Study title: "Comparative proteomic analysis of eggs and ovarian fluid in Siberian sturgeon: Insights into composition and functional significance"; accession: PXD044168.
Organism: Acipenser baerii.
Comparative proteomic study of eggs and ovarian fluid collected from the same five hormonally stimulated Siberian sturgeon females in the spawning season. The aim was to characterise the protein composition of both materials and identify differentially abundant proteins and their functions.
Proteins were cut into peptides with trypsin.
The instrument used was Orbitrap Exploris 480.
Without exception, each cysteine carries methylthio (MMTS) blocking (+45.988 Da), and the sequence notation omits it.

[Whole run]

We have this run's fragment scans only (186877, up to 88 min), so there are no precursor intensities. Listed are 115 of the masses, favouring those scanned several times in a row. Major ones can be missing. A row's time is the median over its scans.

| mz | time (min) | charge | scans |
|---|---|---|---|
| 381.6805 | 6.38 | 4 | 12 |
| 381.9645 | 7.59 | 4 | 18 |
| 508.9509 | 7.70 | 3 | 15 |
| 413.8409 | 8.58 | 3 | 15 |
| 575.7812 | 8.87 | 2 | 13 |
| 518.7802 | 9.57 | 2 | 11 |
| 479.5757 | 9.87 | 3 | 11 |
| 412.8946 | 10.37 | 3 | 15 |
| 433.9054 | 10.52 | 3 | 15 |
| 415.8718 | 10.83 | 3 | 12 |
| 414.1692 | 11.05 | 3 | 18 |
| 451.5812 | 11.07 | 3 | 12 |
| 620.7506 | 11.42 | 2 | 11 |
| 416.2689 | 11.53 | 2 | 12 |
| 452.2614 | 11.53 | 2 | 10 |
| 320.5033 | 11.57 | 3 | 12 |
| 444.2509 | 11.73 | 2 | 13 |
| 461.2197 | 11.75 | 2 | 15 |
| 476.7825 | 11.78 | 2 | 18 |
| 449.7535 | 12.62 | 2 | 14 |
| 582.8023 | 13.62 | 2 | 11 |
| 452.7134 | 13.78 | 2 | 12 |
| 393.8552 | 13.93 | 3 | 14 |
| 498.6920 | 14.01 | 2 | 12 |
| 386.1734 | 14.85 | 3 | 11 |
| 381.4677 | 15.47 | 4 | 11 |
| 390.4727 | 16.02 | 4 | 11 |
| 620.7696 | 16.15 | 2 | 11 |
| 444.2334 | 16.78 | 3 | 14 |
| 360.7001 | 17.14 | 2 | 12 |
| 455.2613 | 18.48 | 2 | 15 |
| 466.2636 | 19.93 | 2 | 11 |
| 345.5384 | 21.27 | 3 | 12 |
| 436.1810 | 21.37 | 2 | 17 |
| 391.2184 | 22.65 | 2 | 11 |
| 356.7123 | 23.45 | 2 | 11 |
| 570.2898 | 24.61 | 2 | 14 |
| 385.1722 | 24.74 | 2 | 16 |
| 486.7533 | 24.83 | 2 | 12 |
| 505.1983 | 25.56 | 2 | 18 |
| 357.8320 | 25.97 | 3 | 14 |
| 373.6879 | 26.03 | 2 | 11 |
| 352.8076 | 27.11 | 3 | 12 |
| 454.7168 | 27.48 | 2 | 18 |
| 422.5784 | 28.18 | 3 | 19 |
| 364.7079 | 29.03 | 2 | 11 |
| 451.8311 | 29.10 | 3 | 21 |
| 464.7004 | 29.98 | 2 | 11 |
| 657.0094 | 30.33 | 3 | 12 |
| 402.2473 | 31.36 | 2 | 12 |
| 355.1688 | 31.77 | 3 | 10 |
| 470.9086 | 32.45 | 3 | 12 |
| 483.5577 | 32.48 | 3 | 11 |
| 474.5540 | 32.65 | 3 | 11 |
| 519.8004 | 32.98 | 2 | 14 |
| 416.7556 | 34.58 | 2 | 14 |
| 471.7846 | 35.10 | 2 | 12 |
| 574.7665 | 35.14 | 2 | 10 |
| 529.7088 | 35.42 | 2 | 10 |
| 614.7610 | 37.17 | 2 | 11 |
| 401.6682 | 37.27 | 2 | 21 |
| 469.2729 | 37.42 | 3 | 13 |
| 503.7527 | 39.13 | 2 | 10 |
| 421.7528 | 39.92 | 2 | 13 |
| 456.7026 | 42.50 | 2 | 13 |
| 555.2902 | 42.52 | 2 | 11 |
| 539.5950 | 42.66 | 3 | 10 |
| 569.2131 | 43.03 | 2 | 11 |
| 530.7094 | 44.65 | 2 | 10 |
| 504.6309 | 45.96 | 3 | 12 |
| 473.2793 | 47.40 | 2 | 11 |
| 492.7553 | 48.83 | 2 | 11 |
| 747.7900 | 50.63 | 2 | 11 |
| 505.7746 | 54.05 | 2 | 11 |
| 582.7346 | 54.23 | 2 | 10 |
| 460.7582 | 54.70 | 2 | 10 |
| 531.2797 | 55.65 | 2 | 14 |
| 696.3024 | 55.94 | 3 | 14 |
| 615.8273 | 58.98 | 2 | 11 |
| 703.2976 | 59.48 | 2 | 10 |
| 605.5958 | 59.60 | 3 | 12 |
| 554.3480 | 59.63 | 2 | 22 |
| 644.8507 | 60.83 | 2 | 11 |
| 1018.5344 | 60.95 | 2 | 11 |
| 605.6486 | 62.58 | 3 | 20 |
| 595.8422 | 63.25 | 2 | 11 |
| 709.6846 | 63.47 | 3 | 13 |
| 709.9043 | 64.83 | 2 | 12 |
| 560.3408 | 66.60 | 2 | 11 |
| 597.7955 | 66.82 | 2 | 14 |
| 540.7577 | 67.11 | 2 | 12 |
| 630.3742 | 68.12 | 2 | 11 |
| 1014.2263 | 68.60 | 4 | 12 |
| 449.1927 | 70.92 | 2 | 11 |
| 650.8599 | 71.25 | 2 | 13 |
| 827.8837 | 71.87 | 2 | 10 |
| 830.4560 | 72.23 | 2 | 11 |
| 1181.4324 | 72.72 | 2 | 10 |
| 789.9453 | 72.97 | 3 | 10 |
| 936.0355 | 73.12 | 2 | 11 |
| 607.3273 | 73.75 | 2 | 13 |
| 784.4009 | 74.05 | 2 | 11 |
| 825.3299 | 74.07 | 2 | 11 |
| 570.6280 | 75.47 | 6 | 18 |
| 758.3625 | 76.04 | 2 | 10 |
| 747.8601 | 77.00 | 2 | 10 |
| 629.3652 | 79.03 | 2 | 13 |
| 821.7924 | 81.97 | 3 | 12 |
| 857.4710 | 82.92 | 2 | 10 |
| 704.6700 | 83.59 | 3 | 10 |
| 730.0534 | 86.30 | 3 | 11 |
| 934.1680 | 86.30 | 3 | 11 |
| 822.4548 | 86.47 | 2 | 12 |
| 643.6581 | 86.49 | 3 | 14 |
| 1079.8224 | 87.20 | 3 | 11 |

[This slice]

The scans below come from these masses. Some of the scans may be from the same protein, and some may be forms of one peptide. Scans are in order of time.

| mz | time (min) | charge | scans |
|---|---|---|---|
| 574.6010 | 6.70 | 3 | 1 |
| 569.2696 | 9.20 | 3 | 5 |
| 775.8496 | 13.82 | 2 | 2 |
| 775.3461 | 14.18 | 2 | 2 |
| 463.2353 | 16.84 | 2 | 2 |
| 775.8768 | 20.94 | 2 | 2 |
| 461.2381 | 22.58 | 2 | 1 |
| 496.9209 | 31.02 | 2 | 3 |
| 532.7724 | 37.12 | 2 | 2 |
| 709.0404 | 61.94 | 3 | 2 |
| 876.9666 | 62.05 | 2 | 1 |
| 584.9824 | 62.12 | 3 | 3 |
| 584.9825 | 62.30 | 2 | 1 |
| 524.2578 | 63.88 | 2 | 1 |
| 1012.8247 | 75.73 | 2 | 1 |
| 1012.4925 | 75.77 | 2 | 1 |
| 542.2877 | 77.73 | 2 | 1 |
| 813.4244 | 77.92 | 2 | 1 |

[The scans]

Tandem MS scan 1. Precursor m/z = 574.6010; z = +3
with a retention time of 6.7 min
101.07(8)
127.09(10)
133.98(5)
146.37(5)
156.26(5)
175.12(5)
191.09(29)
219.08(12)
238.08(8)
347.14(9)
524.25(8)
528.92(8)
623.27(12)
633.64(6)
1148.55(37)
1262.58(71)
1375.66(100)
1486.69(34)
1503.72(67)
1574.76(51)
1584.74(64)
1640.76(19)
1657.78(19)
Assignment: M(ox)AQINTENTEENRR 90%
Fragment ions:
| m/z | ion |
|---|---|
| 101.07 | imm(Q) |
| 191.09 | a2 |
| 219.08 | b2 |
| 347.14 | b3 |
| 524.25 | y8++ |
| 623.27 | y10-NH3++ |
| 1148.55 | y9 |
| 1262.58 | y10 |
| 1375.66 | y11 |
| 1486.69 | y12-NH3 |
| 1503.72 | y12 |
| 1574.76 | y13 |

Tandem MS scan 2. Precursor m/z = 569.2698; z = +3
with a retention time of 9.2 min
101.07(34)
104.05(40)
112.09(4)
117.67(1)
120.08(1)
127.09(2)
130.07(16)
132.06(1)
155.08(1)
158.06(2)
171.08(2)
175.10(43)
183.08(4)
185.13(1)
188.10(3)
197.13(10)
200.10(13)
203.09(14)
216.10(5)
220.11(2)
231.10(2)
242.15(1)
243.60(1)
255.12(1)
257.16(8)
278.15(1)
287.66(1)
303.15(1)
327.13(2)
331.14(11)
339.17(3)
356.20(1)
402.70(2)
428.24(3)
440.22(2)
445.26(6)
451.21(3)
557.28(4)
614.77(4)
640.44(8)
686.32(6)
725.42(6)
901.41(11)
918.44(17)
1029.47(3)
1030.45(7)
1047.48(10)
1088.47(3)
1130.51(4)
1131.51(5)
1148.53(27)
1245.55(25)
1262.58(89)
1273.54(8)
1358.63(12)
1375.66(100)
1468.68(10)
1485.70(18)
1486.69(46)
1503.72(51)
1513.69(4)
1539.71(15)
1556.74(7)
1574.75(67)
Against scan 1, the neutral mass is about 15.99 Da lighter. The peaks in common include that scan's y9, y10, y11, y12 and y13. Shifted by that mass: scan 1's b2 to 203.09, b3 to 331.14.
Assignment: MAQINTENTEENRR 99%
Fragment ions:
| m/z | ion |
|---|---|
| 101.07 | imm(Q) |
| 104.05 | imm(M) |
| 112.09 | imm(R-NH3) |
| 188.10 | internal NT-CO |
| 200.10 | internal AQ |
| 203.09 | b2 |
| 216.10 | internal NT |
| 231.10 | internal TE |
| 242.15 | internal QI |
| 287.66 | y4++ |
| 303.15 | a3 |
| 331.14 | b3 |
| 356.20 | internal QIN |
| 402.70 | y6++ |
| 428.24 | y3-NH3 |
| 445.26 | y3 |
| 451.21 | y7-NH3++ |
| 557.28 | y4-NH3 |
| 686.32 | y5-NH3 |
| 901.41 | y7-NH3 |
| 918.44 | y7 |
| 1029.47 | y8-H2O |
| 1030.45 | y8-NH3 |
| 1047.48 | y8 |
| 1130.51 | y9-H2O |
| 1131.51 | y9-NH3 |
| 1148.53 | y9 |
| 1245.55 | y10-NH3 |
| 1262.58 | y10 |
| 1358.63 | y11-NH3 |
| 1375.66 | y11 |
| 1485.70 | y12-H2O |
| 1486.69 | y12-NH3 |
| 1503.72 | y12 |
| 1556.74 | y13-H2O |
| 1574.75 | y13 |

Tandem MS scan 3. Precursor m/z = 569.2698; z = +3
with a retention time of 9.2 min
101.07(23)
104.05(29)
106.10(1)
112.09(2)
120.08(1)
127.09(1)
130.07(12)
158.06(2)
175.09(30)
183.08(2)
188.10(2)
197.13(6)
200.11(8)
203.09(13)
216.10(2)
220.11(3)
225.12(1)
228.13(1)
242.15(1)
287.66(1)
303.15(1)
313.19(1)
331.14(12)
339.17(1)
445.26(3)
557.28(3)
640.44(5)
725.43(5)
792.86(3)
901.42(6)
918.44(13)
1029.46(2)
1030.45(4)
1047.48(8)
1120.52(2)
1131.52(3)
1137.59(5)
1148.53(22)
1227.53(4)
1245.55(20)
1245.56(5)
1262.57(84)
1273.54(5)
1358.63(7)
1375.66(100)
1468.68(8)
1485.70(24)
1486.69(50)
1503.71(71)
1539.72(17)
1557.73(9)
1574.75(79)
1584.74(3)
The same precursor as scan 2 and at about the same time. Shared peaks include that scan's y4++, y7, y8, y9, y10, y11, y12 and y13.
Assignment: MAQINTENTEENRR 99%
Fragment ions:
| m/z | ion |
|---|---|
| 101.07 | imm(Q) |
| 104.05 | imm(M) |
| 112.09 | imm(R-NH3) |
| 188.10 | internal NT-CO |
| 203.09 | b2 |
| 216.10 | internal NT |
| 228.13 | internal IN |
| 242.15 | internal QI |
| 287.66 | y4++ |
| 303.15 | a3 |
| 313.19 | internal AQI |
| 331.14 | b3 |
| 445.26 | y3 |
| 557.28 | y4-NH3 |
| 918.44 | y7 |
| 1029.46 | y8-H2O |
| 1030.45 | y8-NH3 |
| 1047.48 | y8 |
| 1148.53 | y9 |
| 1245.55 | y10-NH3 |
| 1262.57 | y10 |
| 1358.63 | y11-NH3 |
| 1375.66 | y11 |
| 1485.70 | y12-H2O |
| 1486.69 | y12-NH3 |
| 1503.71 | y12 |
| 1557.73 | y13-NH3 |
| 1574.75 | y13 |

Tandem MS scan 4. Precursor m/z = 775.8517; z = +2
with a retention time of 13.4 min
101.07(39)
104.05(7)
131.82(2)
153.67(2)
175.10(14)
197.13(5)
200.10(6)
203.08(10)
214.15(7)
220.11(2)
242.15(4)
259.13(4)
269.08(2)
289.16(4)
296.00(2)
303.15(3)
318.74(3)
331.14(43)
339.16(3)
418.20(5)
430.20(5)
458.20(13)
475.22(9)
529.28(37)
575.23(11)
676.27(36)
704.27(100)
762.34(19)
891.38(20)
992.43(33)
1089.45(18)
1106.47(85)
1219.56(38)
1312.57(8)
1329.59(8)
Assignment: MAQINTENTEENR at M+1 99%
Fragment ions:
| m/z | ion |
|---|---|
| 101.07 | imm(Q) |
| 104.05 | imm(M) |
| 200.10 | internal AQ |
| 203.08 | b2 |
| 214.15 | internal QI-CO |
| 242.15 | internal QI |
| 289.16 | y2 |
| 303.15 | a3 |
| 331.14 | b3 |
| 418.20 | y3 |
| 762.34 | y6 |
| 891.38 | y7 |
| 992.43 | y8 |
| 1089.45 | y9-NH3 |
| 1106.47 | y9 |
| 1219.56 | y10 |
| 1329.59 | y11-H2O |

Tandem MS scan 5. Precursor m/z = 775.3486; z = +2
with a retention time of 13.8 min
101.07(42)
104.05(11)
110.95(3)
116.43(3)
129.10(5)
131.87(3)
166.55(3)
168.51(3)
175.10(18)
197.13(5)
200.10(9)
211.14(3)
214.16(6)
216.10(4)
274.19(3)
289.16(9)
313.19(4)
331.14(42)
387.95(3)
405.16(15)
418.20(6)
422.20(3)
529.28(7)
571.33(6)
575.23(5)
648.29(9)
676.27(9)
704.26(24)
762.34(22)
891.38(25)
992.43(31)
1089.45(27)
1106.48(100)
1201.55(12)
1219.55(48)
Compared with scan 2, this peptide measures about 156.10 Da lighter. The peaks in common include that scan's b3. Shifted by that mass: scan 2's y3 to 289.16 (y2 here), y7 to 762.34 (y6 here), y8 to 891.38 (y7 here), y9 to 992.43 (y8 here), y10 to 1106.48 (y9 here).
Assignment: MAQINTENTEENR 99%
Fragment ions:
| m/z | ion |
|---|---|
| 101.07 | imm(Q) |
| 104.05 | imm(M) |
| 200.10 | internal AQ |
| 216.10 | internal NT |
| 289.16 | y2 |
| 313.19 | internal AQI |
| 331.14 | b3 |
| 418.20 | y3 |
| 648.29 | y5 |
| 762.34 | y6 |
| 891.38 | y7 |
| 992.43 | y8 |
| 1089.45 | y9-NH3 |
| 1106.48 | y9 |
| 1201.55 | y10-H2O |
| 1219.55 | y10 |

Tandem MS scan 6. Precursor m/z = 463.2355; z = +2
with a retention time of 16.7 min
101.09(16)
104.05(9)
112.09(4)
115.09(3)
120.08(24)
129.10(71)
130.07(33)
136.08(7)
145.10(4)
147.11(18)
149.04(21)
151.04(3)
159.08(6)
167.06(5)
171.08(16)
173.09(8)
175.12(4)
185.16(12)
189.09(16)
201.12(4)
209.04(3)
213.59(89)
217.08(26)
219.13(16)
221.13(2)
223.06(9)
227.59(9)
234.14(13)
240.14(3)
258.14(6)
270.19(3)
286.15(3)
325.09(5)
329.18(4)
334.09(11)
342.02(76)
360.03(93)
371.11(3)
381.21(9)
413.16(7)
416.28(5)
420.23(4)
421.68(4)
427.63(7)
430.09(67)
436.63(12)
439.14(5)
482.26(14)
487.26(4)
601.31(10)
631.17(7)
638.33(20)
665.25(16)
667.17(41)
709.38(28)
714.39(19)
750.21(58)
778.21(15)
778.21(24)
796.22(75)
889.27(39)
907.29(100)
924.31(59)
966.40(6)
Assignment: TDAGVTFSK 90%
Fragment ions:
| m/z | ion |
|---|---|
| 120.08 | imm(F) |
| 147.11 | y1 |
| 189.09 | a2 |
| 217.08 | b2 |
| 234.14 | y2 |
| 381.21 | y3 |
| 482.26 | y4 |
| 709.38 | y7 |

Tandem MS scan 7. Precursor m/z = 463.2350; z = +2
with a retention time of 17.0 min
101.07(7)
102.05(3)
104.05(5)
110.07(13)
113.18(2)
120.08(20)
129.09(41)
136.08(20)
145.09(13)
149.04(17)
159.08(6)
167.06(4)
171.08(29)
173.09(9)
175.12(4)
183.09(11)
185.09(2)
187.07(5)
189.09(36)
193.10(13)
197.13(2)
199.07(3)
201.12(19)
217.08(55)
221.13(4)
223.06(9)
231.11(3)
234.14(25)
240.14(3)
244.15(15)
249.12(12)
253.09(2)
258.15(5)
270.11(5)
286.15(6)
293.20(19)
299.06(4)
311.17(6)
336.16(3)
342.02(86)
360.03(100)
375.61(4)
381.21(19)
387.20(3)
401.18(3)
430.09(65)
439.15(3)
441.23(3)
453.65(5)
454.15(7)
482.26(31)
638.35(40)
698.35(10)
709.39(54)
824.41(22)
The same precursor as scan 6 and at about the same time. Shared peaks include that scan's b2, y2, y3, y4 and y7.
Assignment: TDAGVTFSK 99%
Fragment ions:
| m/z | ion |
|---|---|
| 120.08 | imm(F) |
| 189.09 | a2 |
| 199.07 | b2-H2O |
| 217.08 | b2 |
| 234.14 | y2 |
| 240.14 | internal GVT-H2O |
| 258.15 | internal GVT |
| 270.11 | b3-H2O |
| 381.21 | y3 |
| 482.26 | y4 |
| 638.35 | y6 |
| 709.39 | y7 |
| 824.41 | y8 |

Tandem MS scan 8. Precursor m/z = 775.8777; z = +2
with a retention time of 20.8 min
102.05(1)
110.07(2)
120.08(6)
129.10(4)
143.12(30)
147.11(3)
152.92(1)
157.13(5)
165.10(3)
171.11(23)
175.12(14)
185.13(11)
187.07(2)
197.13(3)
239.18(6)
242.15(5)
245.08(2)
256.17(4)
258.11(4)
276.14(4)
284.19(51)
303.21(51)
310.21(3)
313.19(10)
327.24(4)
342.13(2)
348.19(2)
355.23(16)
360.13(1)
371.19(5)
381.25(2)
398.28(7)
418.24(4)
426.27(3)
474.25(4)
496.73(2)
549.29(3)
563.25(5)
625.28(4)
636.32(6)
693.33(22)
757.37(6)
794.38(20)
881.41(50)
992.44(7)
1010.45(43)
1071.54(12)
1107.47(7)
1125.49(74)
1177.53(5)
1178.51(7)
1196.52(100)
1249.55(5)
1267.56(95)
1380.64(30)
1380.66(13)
Assignment: GILAADESTGSMDKR 99%
Fragment ions:
| m/z | ion |
|---|---|
| 102.05 | imm(E) |
| 157.13 | internal LA-CO |
| 171.11 | b2 |
| 175.12 | y1 |
| 185.13 | internal LA |
| 187.07 | internal AD |
| 245.08 | internal DE |
| 256.17 | internal LAA |
| 258.11 | internal AAD |
| 284.19 | b3 |
| 303.21 | y2 |
| 327.24 | a4 |
| 355.23 | b4 |
| 371.19 | internal LAAD |
| 398.28 | a5 |
| 418.24 | y3 |
| 426.27 | b5 |
| 496.73 | y9-H2O++ |
| 549.29 | y4 |
| 563.25 | y10++ |
| 625.28 | y12-H2O++ |
| 636.32 | y5 |
| 693.33 | y6 |
| 757.37 | b8 |
| 794.38 | y7 |
| 881.41 | y8 |
| 992.44 | y9-H2O |
| 1010.45 | y9 |
| 1107.47 | y10-H2O |
| 1125.49 | y10 |
| 1178.51 | y11-H2O |
| 1196.52 | y11 |
| 1249.55 | y12-H2O |
| 1267.56 | y12 |
| 1380.64 | y13 |

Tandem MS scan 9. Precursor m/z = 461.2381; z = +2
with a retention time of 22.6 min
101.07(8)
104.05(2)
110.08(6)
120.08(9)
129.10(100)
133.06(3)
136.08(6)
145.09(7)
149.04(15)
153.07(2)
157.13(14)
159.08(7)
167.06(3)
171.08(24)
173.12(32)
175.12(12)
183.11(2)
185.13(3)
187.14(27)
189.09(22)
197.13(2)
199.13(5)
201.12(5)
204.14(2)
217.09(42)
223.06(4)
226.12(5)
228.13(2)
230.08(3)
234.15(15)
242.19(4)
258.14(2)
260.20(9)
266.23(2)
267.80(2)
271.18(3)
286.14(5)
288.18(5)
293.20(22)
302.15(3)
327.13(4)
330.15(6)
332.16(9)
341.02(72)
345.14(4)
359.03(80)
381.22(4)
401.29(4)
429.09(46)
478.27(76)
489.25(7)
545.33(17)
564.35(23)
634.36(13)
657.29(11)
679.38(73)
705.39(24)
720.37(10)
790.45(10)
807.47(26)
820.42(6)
Assignment: TDAGVPFSK 99%
Fragment ions:
| m/z | ion |
|---|---|
| 120.08 | imm(F) |
| 189.09 | a2 |
| 234.15 | y2 |
| 327.13 | b4-H2O |
| 345.14 | b4 |
| 381.22 | y3 |
| 478.27 | y4 |
| 634.36 | y6 |
| 705.39 | y7 |
| 820.42 | y8 |

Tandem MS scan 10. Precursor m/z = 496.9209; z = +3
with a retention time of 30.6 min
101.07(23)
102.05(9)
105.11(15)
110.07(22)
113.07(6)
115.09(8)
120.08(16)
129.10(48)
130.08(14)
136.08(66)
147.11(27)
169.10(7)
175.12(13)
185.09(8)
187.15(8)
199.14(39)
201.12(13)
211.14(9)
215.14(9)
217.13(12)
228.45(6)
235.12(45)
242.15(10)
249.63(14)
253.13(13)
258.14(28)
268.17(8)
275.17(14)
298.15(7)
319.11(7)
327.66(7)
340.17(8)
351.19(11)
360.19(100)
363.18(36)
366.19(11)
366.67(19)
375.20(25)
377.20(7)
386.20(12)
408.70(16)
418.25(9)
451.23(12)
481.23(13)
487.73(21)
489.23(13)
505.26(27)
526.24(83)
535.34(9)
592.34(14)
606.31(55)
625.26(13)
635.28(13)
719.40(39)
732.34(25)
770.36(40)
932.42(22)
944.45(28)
Assignment: PHQYPFLTTEQK 99%
Fragment ions:
| m/z | ion |
|---|---|
| 101.07 | imm(Q) |
| 110.07 | imm(H) |
| 120.08 | imm(F) |
| 129.10 | y1-H2O |
| 136.08 | imm(Y) |
| 147.11 | y1 |
| 187.15 | internal LT-CO |
| 215.14 | internal LT |
| 235.12 | b2 |
| 253.13 | y4++ |
| 275.17 | y2 |
| 351.19 | y6-H2O++ |
| 363.18 | b3 |
| 386.20 | y3-H2O |
| 505.26 | y4 |
| 526.24 | b4 |
| 606.31 | y5 |
| 719.40 | y6 |
| 770.36 | b6 |

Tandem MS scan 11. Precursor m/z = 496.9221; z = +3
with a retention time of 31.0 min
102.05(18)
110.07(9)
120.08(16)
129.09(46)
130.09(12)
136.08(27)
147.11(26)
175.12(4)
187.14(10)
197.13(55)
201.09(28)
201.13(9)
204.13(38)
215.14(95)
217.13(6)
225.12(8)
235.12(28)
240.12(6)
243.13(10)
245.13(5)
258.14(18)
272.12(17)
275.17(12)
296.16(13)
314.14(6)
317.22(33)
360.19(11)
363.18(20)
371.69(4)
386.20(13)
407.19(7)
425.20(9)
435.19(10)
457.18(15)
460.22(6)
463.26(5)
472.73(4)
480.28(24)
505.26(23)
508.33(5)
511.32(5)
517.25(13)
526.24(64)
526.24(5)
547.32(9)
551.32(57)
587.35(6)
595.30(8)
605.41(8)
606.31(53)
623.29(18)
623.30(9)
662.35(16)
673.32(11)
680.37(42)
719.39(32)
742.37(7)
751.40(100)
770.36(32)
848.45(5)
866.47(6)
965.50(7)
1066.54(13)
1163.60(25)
The same precursor as scan 10 and at about the same time. The peaks in common include scan 10's b3, b4, b6, y1, y2, y4, y5 and y6.
Assignment: PHQYPFLTTEQK 99%
Fragment ions:
| m/z | ion |
|---|---|
| 102.05 | imm(E) |
| 110.07 | imm(H) |
| 120.08 | imm(F) |
| 130.09 | y1-NH3 |
| 136.08 | imm(Y) |
| 147.11 | y1 |
| 235.12 | b2 |
| 275.17 | y2 |
| 363.18 | b3 |
| 386.20 | y3-H2O |
| 463.26 | internal FLTT |
| 505.26 | y4 |
| 526.24 | b4 |
| 595.30 | a5 |
| 606.31 | y5 |
| 623.29 | b5 |
| 719.39 | y6 |
| 742.37 | a6 |
| 770.36 | b6 |
| 848.45 | y7-H2O |
| 866.47 | y7 |

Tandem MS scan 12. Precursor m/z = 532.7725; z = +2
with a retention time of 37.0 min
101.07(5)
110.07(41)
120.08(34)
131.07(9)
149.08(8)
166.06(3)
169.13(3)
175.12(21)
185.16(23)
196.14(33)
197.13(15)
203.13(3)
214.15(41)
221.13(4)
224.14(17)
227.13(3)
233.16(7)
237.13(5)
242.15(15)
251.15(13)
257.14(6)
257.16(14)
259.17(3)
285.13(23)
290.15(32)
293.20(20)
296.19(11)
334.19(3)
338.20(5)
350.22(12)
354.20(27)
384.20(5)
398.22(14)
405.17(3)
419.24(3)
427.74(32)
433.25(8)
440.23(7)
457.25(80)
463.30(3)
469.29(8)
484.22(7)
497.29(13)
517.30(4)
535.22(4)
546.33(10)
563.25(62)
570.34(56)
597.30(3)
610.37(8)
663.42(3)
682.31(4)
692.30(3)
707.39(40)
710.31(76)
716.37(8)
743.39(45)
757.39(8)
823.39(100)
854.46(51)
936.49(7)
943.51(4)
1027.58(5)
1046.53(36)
Assignment: QILFSADDR 99%
Fragment ions:
| m/z | ion |
|---|---|
| 120.08 | imm(F) |
| 175.12 | y1 |
| 214.15 | a2 |
| 224.14 | b2-H2O |
| 242.15 | b2 |
| 290.15 | y2 |
| 338.20 | b3-NH3 |
| 405.17 | y3 |
| 563.25 | y5 |
| 692.30 | y6-H2O |
| 710.31 | y6 |
| 757.39 | b7-H2O |
| 823.39 | y7 |
| 936.49 | y8 |

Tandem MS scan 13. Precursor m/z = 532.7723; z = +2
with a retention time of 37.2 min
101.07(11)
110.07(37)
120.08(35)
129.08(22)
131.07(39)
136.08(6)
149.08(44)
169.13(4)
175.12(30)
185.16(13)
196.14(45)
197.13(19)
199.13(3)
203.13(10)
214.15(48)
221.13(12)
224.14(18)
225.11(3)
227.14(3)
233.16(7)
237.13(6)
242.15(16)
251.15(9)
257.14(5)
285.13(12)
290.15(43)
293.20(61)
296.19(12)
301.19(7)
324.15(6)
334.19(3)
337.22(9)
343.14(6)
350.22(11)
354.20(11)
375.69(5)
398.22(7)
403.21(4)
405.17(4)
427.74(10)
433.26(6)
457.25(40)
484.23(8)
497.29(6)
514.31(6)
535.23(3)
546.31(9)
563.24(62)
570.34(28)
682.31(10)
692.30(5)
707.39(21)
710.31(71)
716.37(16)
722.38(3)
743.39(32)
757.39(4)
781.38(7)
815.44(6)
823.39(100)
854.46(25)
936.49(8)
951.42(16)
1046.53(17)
Same precursor as scan 12 and at about the same time. The peaks in common include that scan's b2, y1, y2, y3, y5, y6 and y7.
Assignment: QILFSADDR 99%
Fragment ions:
| m/z | ion |
|---|---|
| 120.08 | imm(F) |
| 175.12 | y1 |
| 214.15 | a2 |
| 224.14 | b2-H2O |
| 242.15 | b2 |
| 290.15 | y2 |
| 337.22 | b3-H2O |
| 405.17 | y3 |
| 563.24 | y5 |
| 692.30 | y6-H2O |
| 710.31 | y6 |
| 757.39 | b7-H2O |
| 823.39 | y7 |

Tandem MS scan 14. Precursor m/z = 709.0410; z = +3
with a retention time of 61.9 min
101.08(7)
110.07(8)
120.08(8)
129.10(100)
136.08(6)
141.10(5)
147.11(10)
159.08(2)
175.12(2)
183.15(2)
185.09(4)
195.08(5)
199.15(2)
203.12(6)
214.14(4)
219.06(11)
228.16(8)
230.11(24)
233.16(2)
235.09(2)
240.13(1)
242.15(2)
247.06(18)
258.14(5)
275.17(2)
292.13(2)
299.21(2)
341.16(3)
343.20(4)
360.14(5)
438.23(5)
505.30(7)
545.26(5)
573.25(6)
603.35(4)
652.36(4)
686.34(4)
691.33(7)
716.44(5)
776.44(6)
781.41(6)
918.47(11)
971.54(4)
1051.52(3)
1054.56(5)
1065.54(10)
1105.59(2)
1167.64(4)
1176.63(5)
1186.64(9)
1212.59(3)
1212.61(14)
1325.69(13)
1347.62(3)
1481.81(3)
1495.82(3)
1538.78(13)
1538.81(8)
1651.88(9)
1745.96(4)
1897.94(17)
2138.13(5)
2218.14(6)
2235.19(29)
Assignment: VKPCIGGVIFFHETLYQK 90%
Fragment ions:
| m/z | ion |
|---|---|
| 110.07 | imm(H) |
| 120.08 | imm(F) |
| 129.10 | y1-H2O |
| 136.08 | imm(Y) |
| 147.11 | y1 |
| 258.14 | y2-NH3 |
| 275.17 | y2 |
| 360.14 | internal PCI |
| 438.23 | y3 |
| 573.25 | internal PCIGGV |
| 652.36 | y5 |
| 781.41 | y6 |
| 918.47 | y7 |
| 1065.54 | y8 |
| 1212.61 | y9 |
| 1325.69 | y10 |
| 1538.81 | y13 |
| 1651.88 | y14 |
| 1897.94 | y16 |

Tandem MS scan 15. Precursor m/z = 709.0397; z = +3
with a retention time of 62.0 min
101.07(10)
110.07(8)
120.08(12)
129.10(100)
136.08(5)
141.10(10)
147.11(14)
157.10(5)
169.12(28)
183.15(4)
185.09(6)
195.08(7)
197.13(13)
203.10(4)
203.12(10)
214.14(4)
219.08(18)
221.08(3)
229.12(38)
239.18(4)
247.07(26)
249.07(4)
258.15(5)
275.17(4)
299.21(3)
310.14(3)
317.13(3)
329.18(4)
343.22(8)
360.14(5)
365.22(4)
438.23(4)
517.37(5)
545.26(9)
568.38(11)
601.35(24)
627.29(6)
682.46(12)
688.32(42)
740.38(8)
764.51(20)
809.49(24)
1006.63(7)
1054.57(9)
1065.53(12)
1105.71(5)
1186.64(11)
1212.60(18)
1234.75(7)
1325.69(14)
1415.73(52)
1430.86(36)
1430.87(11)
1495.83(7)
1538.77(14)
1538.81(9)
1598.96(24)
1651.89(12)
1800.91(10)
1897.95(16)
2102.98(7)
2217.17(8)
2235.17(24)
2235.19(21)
The same precursor as scan 14 and at about the same time. Shared peaks include that scan's y2, y3, y8, y9, y10, y13, y14 and y16.
Assignment: VKPCIGGVIFFHETLYQK 99%
Fragment ions:
| m/z | ion |
|---|---|
| 101.07 | imm(Q) |
| 110.07 | imm(H) |
| 120.08 | imm(F) |
| 129.10 | y1-H2O |
| 136.08 | imm(Y) |
| 147.11 | y1 |
| 258.15 | y2-NH3 |
| 275.17 | y2 |
| 438.23 | y3 |
| 627.29 | b6-NH3 |
| 1065.53 | y8 |
| 1212.60 | y9 |
| 1325.69 | y10 |
| 1538.81 | y13 |
| 1651.89 | y14 |
| 1800.91 | y15 |
| 1897.95 | y16 |

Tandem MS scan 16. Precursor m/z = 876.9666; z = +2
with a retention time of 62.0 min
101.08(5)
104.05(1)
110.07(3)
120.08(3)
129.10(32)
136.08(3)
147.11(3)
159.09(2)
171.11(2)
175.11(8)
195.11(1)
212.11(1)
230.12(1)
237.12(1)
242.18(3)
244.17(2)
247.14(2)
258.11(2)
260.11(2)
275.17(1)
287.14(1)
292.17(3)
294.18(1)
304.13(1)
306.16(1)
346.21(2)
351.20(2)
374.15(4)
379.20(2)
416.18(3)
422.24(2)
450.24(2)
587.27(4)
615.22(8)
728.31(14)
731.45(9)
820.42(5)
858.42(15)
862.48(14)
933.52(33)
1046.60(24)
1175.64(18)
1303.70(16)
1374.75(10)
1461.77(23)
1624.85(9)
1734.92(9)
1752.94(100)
Assignment: KYSAQEIAMATVTALR 99%
Fragment ions:
| m/z | ion |
|---|---|
| 104.05 | imm(M) |
| 136.08 | imm(Y) |
| 230.12 | internal QE-CO |
| 258.11 | internal QE |
| 287.14 | internal SAQ |
| 292.17 | b2 |
| 304.13 | internal MAT |
| 351.20 | a3 |
| 379.20 | b3 |
| 416.18 | internal SAQE |
| 422.24 | a4 |
| 450.24 | b4 |
| 731.45 | y7 |
| 820.42 | b7 |
| 862.48 | y8 |
| 933.52 | y9 |
| 1046.60 | y10 |
| 1175.64 | y11 |
| 1303.70 | y12 |
| 1374.75 | y13 |
| 1461.77 | y14 |
| 1624.85 | y15 |
| 1752.94 | prec |

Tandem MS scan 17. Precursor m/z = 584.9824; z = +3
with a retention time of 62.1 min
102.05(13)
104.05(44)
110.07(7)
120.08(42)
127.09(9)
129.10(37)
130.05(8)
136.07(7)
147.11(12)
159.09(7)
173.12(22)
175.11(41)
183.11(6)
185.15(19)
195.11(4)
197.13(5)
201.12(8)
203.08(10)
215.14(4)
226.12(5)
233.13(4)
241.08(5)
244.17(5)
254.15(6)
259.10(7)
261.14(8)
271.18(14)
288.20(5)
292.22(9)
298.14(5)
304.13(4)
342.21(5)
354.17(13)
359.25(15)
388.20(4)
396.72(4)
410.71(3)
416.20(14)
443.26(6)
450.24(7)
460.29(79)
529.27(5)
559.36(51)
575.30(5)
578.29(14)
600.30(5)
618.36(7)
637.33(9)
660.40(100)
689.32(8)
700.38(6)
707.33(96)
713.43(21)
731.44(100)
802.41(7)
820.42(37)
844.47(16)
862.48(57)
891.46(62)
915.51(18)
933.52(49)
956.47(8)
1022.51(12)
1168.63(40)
The same neutral mass as scan 16, in a different charge state and at about the same time. Shared peaks include scan 16's b4, b7, y7, y8 and y9.
Assignment: KYSAQEIAMATVTALR 99%
Fragment ions:
| m/z | ion |
|---|---|
| 102.05 | imm(E) |
| 104.05 | imm(M) |
| 136.07 | imm(Y) |
| 183.11 | internal TV-H2O |
| 201.12 | internal TV |
| 203.08 | internal AM |
| 271.18 | y2-NH3 |
| 288.20 | y2 |
| 342.21 | y3-NH3 |
| 354.17 | b6++ |
| 359.25 | y3 |
| 410.71 | b7++ |
| 443.26 | y4-NH3 |
| 450.24 | b4 |
| 460.29 | y4 |
| 559.36 | y5 |
| 578.29 | b5 |
| 660.40 | y6 |
| 689.32 | b6-H2O |
| 707.33 | b6 |
| 713.43 | y7-H2O |
| 731.44 | y7 |
| 802.41 | b7-H2O |
| 820.42 | b7 |
| 844.47 | y8-H2O |
| 862.48 | y8 |
| 891.46 | b8 |
| 915.51 | y9-H2O |
| 933.52 | y9 |
| 1022.51 | b9 |

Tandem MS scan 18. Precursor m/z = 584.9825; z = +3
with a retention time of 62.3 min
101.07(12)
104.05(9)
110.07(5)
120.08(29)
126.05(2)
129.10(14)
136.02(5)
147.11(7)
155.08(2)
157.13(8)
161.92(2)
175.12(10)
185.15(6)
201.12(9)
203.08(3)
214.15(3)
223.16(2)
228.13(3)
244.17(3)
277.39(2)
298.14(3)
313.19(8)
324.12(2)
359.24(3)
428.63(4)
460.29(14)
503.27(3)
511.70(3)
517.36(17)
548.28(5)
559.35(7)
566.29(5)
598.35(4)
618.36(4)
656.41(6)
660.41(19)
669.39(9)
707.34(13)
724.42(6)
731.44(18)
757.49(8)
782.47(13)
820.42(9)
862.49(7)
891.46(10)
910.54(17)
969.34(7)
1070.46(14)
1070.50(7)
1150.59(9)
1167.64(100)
Same precursor as scan 17 and at about the same time. The peaks in common include that scan's b7, b8, y3, y4, y5, y6, y7 and y8.
Assignment: KYSAQEIAMATVTALR 99%
Fragment ions:
| m/z | ion |
|---|---|
| 101.07 | imm(Q) |
| 104.05 | imm(M) |
| 175.12 | y1 |
| 359.24 | y3 |
| 460.29 | y4 |
| 559.35 | y5 |
| 660.41 | y6 |
| 707.34 | b6 |
| 731.44 | y7 |
| 820.42 | b7 |
| 862.49 | y8 |
| 891.46 | b8 |

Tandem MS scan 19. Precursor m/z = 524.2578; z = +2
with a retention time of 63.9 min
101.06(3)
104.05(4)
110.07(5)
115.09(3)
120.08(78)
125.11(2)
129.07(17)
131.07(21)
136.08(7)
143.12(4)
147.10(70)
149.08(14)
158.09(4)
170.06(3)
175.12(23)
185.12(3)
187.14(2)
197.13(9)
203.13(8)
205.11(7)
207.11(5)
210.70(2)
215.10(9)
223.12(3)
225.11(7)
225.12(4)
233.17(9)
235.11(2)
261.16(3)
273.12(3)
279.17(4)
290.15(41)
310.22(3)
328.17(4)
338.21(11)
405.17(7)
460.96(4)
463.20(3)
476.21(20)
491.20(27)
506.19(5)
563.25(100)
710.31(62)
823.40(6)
Relative to scan 13, this peptide measures about 17.03 Da lighter. The peaks in common include that scan's y1, y2, y3, y5, y6 and y7. Shifted by that mass: scan 13's b2 to 225.12.
Assignment: (pyro)-QILFSADDR 99%
Fragment ions:
| m/z | ion |
|---|---|
| 120.08 | imm(F) |
| 158.09 | y1-NH3 |
| 175.12 | y1 |
| 197.13 | a2 |
| 207.11 | b2-H2O |
| 225.12 | b2 |
| 233.17 | internal LF-CO |
| 235.11 | internal FS |
| 261.16 | internal LF |
| 273.12 | y2-NH3 |
| 290.15 | y2 |
| 310.22 | a3 |
| 338.21 | b3 |
| 405.17 | y3 |
| 476.21 | y4 |
| 563.25 | y5 |
| 710.31 | y6 |
| 823.40 | y7 |

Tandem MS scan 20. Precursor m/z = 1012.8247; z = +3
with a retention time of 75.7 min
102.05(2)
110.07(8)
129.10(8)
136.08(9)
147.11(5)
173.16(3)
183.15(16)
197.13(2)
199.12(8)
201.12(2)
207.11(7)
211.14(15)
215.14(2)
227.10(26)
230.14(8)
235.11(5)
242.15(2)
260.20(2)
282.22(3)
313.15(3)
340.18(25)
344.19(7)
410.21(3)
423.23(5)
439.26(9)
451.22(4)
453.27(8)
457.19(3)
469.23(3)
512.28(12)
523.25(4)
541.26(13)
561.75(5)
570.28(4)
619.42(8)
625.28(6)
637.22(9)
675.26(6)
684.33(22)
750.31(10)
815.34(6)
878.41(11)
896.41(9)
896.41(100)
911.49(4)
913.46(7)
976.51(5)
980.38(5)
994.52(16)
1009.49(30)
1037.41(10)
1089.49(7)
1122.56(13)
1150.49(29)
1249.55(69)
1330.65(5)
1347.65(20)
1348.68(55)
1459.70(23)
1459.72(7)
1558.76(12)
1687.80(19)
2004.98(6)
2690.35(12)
Assignment: YASICQMHGIVPIVEPEILPDGDHDLK at M+1 99%
Fragment ions:
| m/z | ion |
|---|---|
| 102.05 | imm(E) |
| 110.07 | imm(H) |
| 129.10 | y1-H2O |
| 136.08 | imm(Y) |
| 147.11 | y1 |
| 183.15 | internal PI-CO |
| 197.13 | internal VP |
| 201.12 | internal SI |
| 207.11 | a2 |
| 211.14 | internal PI |
| 227.10 | internal EP |
| 235.11 | b2 |
| 260.20 | y2 |
| 439.26 | internal PIVE |
| 453.27 | internal PEIL |
| 469.23 | internal EPEI |
| 512.28 | y4 |
| 625.28 | b11++ |
| 637.22 | internal PDGDHD |
| 684.33 | y6 |
| 878.41 | y8-H2O |
| 896.41 | y8 |
| 980.38 | b8 |
| 1009.49 | y9 |
| 1037.41 | b9 |
| 1150.49 | b10 |
| 1249.55 | b11 |
| 1330.65 | y12-H2O |
| 1348.68 | y12 |
| 1459.70 | b13 |
| 1558.76 | b14 |
| 1687.80 | b15 |

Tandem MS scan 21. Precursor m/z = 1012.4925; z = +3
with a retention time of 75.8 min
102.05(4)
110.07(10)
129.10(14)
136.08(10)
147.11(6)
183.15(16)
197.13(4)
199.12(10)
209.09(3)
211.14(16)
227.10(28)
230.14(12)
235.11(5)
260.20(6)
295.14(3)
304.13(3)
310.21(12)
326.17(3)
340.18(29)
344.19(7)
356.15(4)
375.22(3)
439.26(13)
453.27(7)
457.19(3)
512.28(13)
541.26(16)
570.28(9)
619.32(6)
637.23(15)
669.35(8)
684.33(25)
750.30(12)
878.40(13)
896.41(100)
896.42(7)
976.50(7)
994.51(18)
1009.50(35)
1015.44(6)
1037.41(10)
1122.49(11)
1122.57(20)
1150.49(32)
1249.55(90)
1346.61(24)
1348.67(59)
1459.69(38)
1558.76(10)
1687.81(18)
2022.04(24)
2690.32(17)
Assignment: YASICQMHGIVPIVEPEILPDGDHDLK 99%
Fragment ions:
| m/z | ion |
|---|---|
| 102.05 | imm(E) |
| 110.07 | imm(H) |
| 129.10 | y1-H2O |
| 136.08 | imm(Y) |
| 183.15 | internal PI-CO |
| 197.13 | internal VP |
| 209.09 | internal EP-H2O |
| 211.14 | internal PI |
| 227.10 | internal EP |
| 235.11 | b2 |
| 260.20 | y2 |
| 304.13 | b3-H2O |
| 310.21 | internal IVP |
| 326.17 | internal VEP |
| 356.15 | internal EPE |
| 375.22 | y3 |
| 439.26 | internal PIVE |
| 453.27 | internal PEIL |
| 512.28 | y4 |
| 684.33 | y6 |
| 878.40 | y8-H2O |
| 896.41 | y8 |
| 1009.50 | y9 |
| 1037.41 | b9 |
| 1122.49 | a10 |
| 1122.57 | y10 |
| 1150.49 | b10 |
| 1249.55 | b11 |
| 1346.61 | b12 |
| 1348.67 | y12 |
| 1459.69 | b13 |
| 1558.76 | b14 |
| 1687.81 | b15 |

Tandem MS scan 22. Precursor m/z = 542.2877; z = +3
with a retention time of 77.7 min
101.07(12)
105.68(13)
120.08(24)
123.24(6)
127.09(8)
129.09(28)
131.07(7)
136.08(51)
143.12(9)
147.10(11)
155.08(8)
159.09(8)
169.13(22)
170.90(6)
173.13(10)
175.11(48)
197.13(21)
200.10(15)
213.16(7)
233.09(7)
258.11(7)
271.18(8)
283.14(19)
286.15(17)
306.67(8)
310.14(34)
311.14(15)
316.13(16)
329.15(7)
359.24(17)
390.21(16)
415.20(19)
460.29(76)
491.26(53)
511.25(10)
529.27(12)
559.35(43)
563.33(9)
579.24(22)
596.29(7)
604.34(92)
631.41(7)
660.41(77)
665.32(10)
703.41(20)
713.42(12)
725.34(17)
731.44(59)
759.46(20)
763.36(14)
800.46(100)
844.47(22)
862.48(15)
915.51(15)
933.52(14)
Against scan 16, this peptide measures about 128.08 Da lighter. Recurring here: that scan's y7, y8 and y9.
Assignment: YSAQEIAMATVTALR 90%
Fragment ions:
| m/z | ion |
|---|---|
| 101.07 | imm(Q) |
| 136.08 | imm(Y) |
| 233.09 | b2-H2O |
| 271.18 | y2-NH3 |
| 359.24 | y3 |
| 460.29 | y4 |
| 559.35 | y5 |
| 579.24 | b5 |
| 660.41 | y6 |
| 731.44 | y7 |
| 763.36 | b7 |
| 844.47 | y8-H2O |
| 862.48 | y8 |
| 915.51 | y9-H2O |
| 933.52 | y9 |

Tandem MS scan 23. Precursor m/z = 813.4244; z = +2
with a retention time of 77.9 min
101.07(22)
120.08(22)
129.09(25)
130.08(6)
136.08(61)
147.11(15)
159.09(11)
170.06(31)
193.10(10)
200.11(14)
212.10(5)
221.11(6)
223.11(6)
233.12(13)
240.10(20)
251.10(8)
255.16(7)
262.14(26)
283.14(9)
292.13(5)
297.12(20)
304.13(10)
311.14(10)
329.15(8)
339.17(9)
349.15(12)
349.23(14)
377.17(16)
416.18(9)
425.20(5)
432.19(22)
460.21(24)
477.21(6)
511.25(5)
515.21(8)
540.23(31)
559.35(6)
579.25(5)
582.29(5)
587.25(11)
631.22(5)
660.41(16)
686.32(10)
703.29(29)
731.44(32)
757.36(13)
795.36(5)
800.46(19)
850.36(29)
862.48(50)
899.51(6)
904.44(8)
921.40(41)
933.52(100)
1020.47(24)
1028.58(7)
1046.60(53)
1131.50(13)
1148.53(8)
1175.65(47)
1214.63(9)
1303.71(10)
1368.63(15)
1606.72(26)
Assignment: YSAQEIAMATVTALR at M+1 99%
Fragment ions:
| m/z | ion |
|---|---|
| 101.07 | imm(Q) |
| 136.08 | imm(Y) |
| 223.11 | a2 |
| 251.10 | b2 |
| 304.13 | b3-H2O |
| 311.14 | internal AQE-H2O |
| 329.15 | internal AQE |
| 416.18 | internal SAQE |
| 432.19 | b4-H2O |
| 559.35 | y5 |
| 579.25 | b5 |
| 660.41 | y6 |
| 731.44 | y7 |
| 862.48 | y8 |
| 933.52 | y9 |
| 1028.58 | y10-H2O |
| 1046.60 | y10 |
| 1148.53 | b11-NH3 |
| 1175.65 | y11 |
| 1303.71 | y12 |

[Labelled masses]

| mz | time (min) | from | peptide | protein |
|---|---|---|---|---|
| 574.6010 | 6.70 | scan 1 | M(ox)AQINTENTEENRR | Fructose-bisphosphate aldolase (A4ZDX9) |
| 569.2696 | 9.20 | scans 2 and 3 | MAQINTENTEENRR | Fructose-bisphosphate aldolase (A4ZDX9) |
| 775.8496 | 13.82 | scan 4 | MAQINTENTEENR at M+1 | Fructose-bisphosphate aldolase (A4ZDX9) |
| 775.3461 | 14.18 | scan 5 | MAQINTENTEENR | Fructose-bisphosphate aldolase (A4ZDX9) |
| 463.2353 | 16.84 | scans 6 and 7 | TDAGVTFSK | Fructose-bisphosphate aldolase (A4ZDX9) |
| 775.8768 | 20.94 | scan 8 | GILAADESTGSMDKR | Fructose-bisphosphate aldolase (A4ZDX9) |
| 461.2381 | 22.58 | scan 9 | TDAGVPFSK | a variant or close relative of Fructose-bisphosphate aldolase (A4ZDX9) |
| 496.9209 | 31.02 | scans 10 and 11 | PHQYPFLTTEQK | Fructose-bisphosphate aldolase (A4ZDX9) |
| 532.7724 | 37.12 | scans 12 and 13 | QILFSADDR | Fructose-bisphosphate aldolase (A4ZDX9) |
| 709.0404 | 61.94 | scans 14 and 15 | VKPCIGGVIFFHETLYQK | Fructose-bisphosphate aldolase (A4ZDX9) |
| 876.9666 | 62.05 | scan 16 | KYSAQEIAMATVTALR | a variant or close relative of Fructose-bisphosphate aldolase (A4ZDX9) |
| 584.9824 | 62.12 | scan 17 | KYSAQEIAMATVTALR | a variant or close relative of Fructose-bisphosphate aldolase (A4ZDX9) |
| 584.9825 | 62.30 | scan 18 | KYSAQEIAMATVTALR | a variant or close relative of Fructose-bisphosphate aldolase (A4ZDX9) |
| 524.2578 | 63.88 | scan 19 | (pyro)-QILFSADDR | Fructose-bisphosphate aldolase (A4ZDX9) |
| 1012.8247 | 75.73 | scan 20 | YASICQMHGIVPIVEPEILPDGDHDLK at M+1 | Fructose-bisphosphate aldolase (A4ZDX9) |
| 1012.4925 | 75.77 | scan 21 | YASICQMHGIVPIVEPEILPDGDHDLK | Fructose-bisphosphate aldolase (A4ZDX9) |
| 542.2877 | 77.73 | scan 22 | YSAQEIAMATVTALR | a variant or close relative of Fructose-bisphosphate aldolase (A4ZDX9) |
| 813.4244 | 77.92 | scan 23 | YSAQEIAMATVTALR at M+1 | a variant or close relative of Fructose-bisphosphate aldolase (A4ZDX9) |

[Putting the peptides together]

- Scans 1, 2, 3, 4, 5, 6, 7, 8, 9, 10, 11, 12, 13, 14, 15, 16, 17, 18, 19, 20, 21, 22 and 23: 11 peptides of Fructose-bisphosphate aldolase (A4ZDX9, Acipenser baerii) or of its close relatives.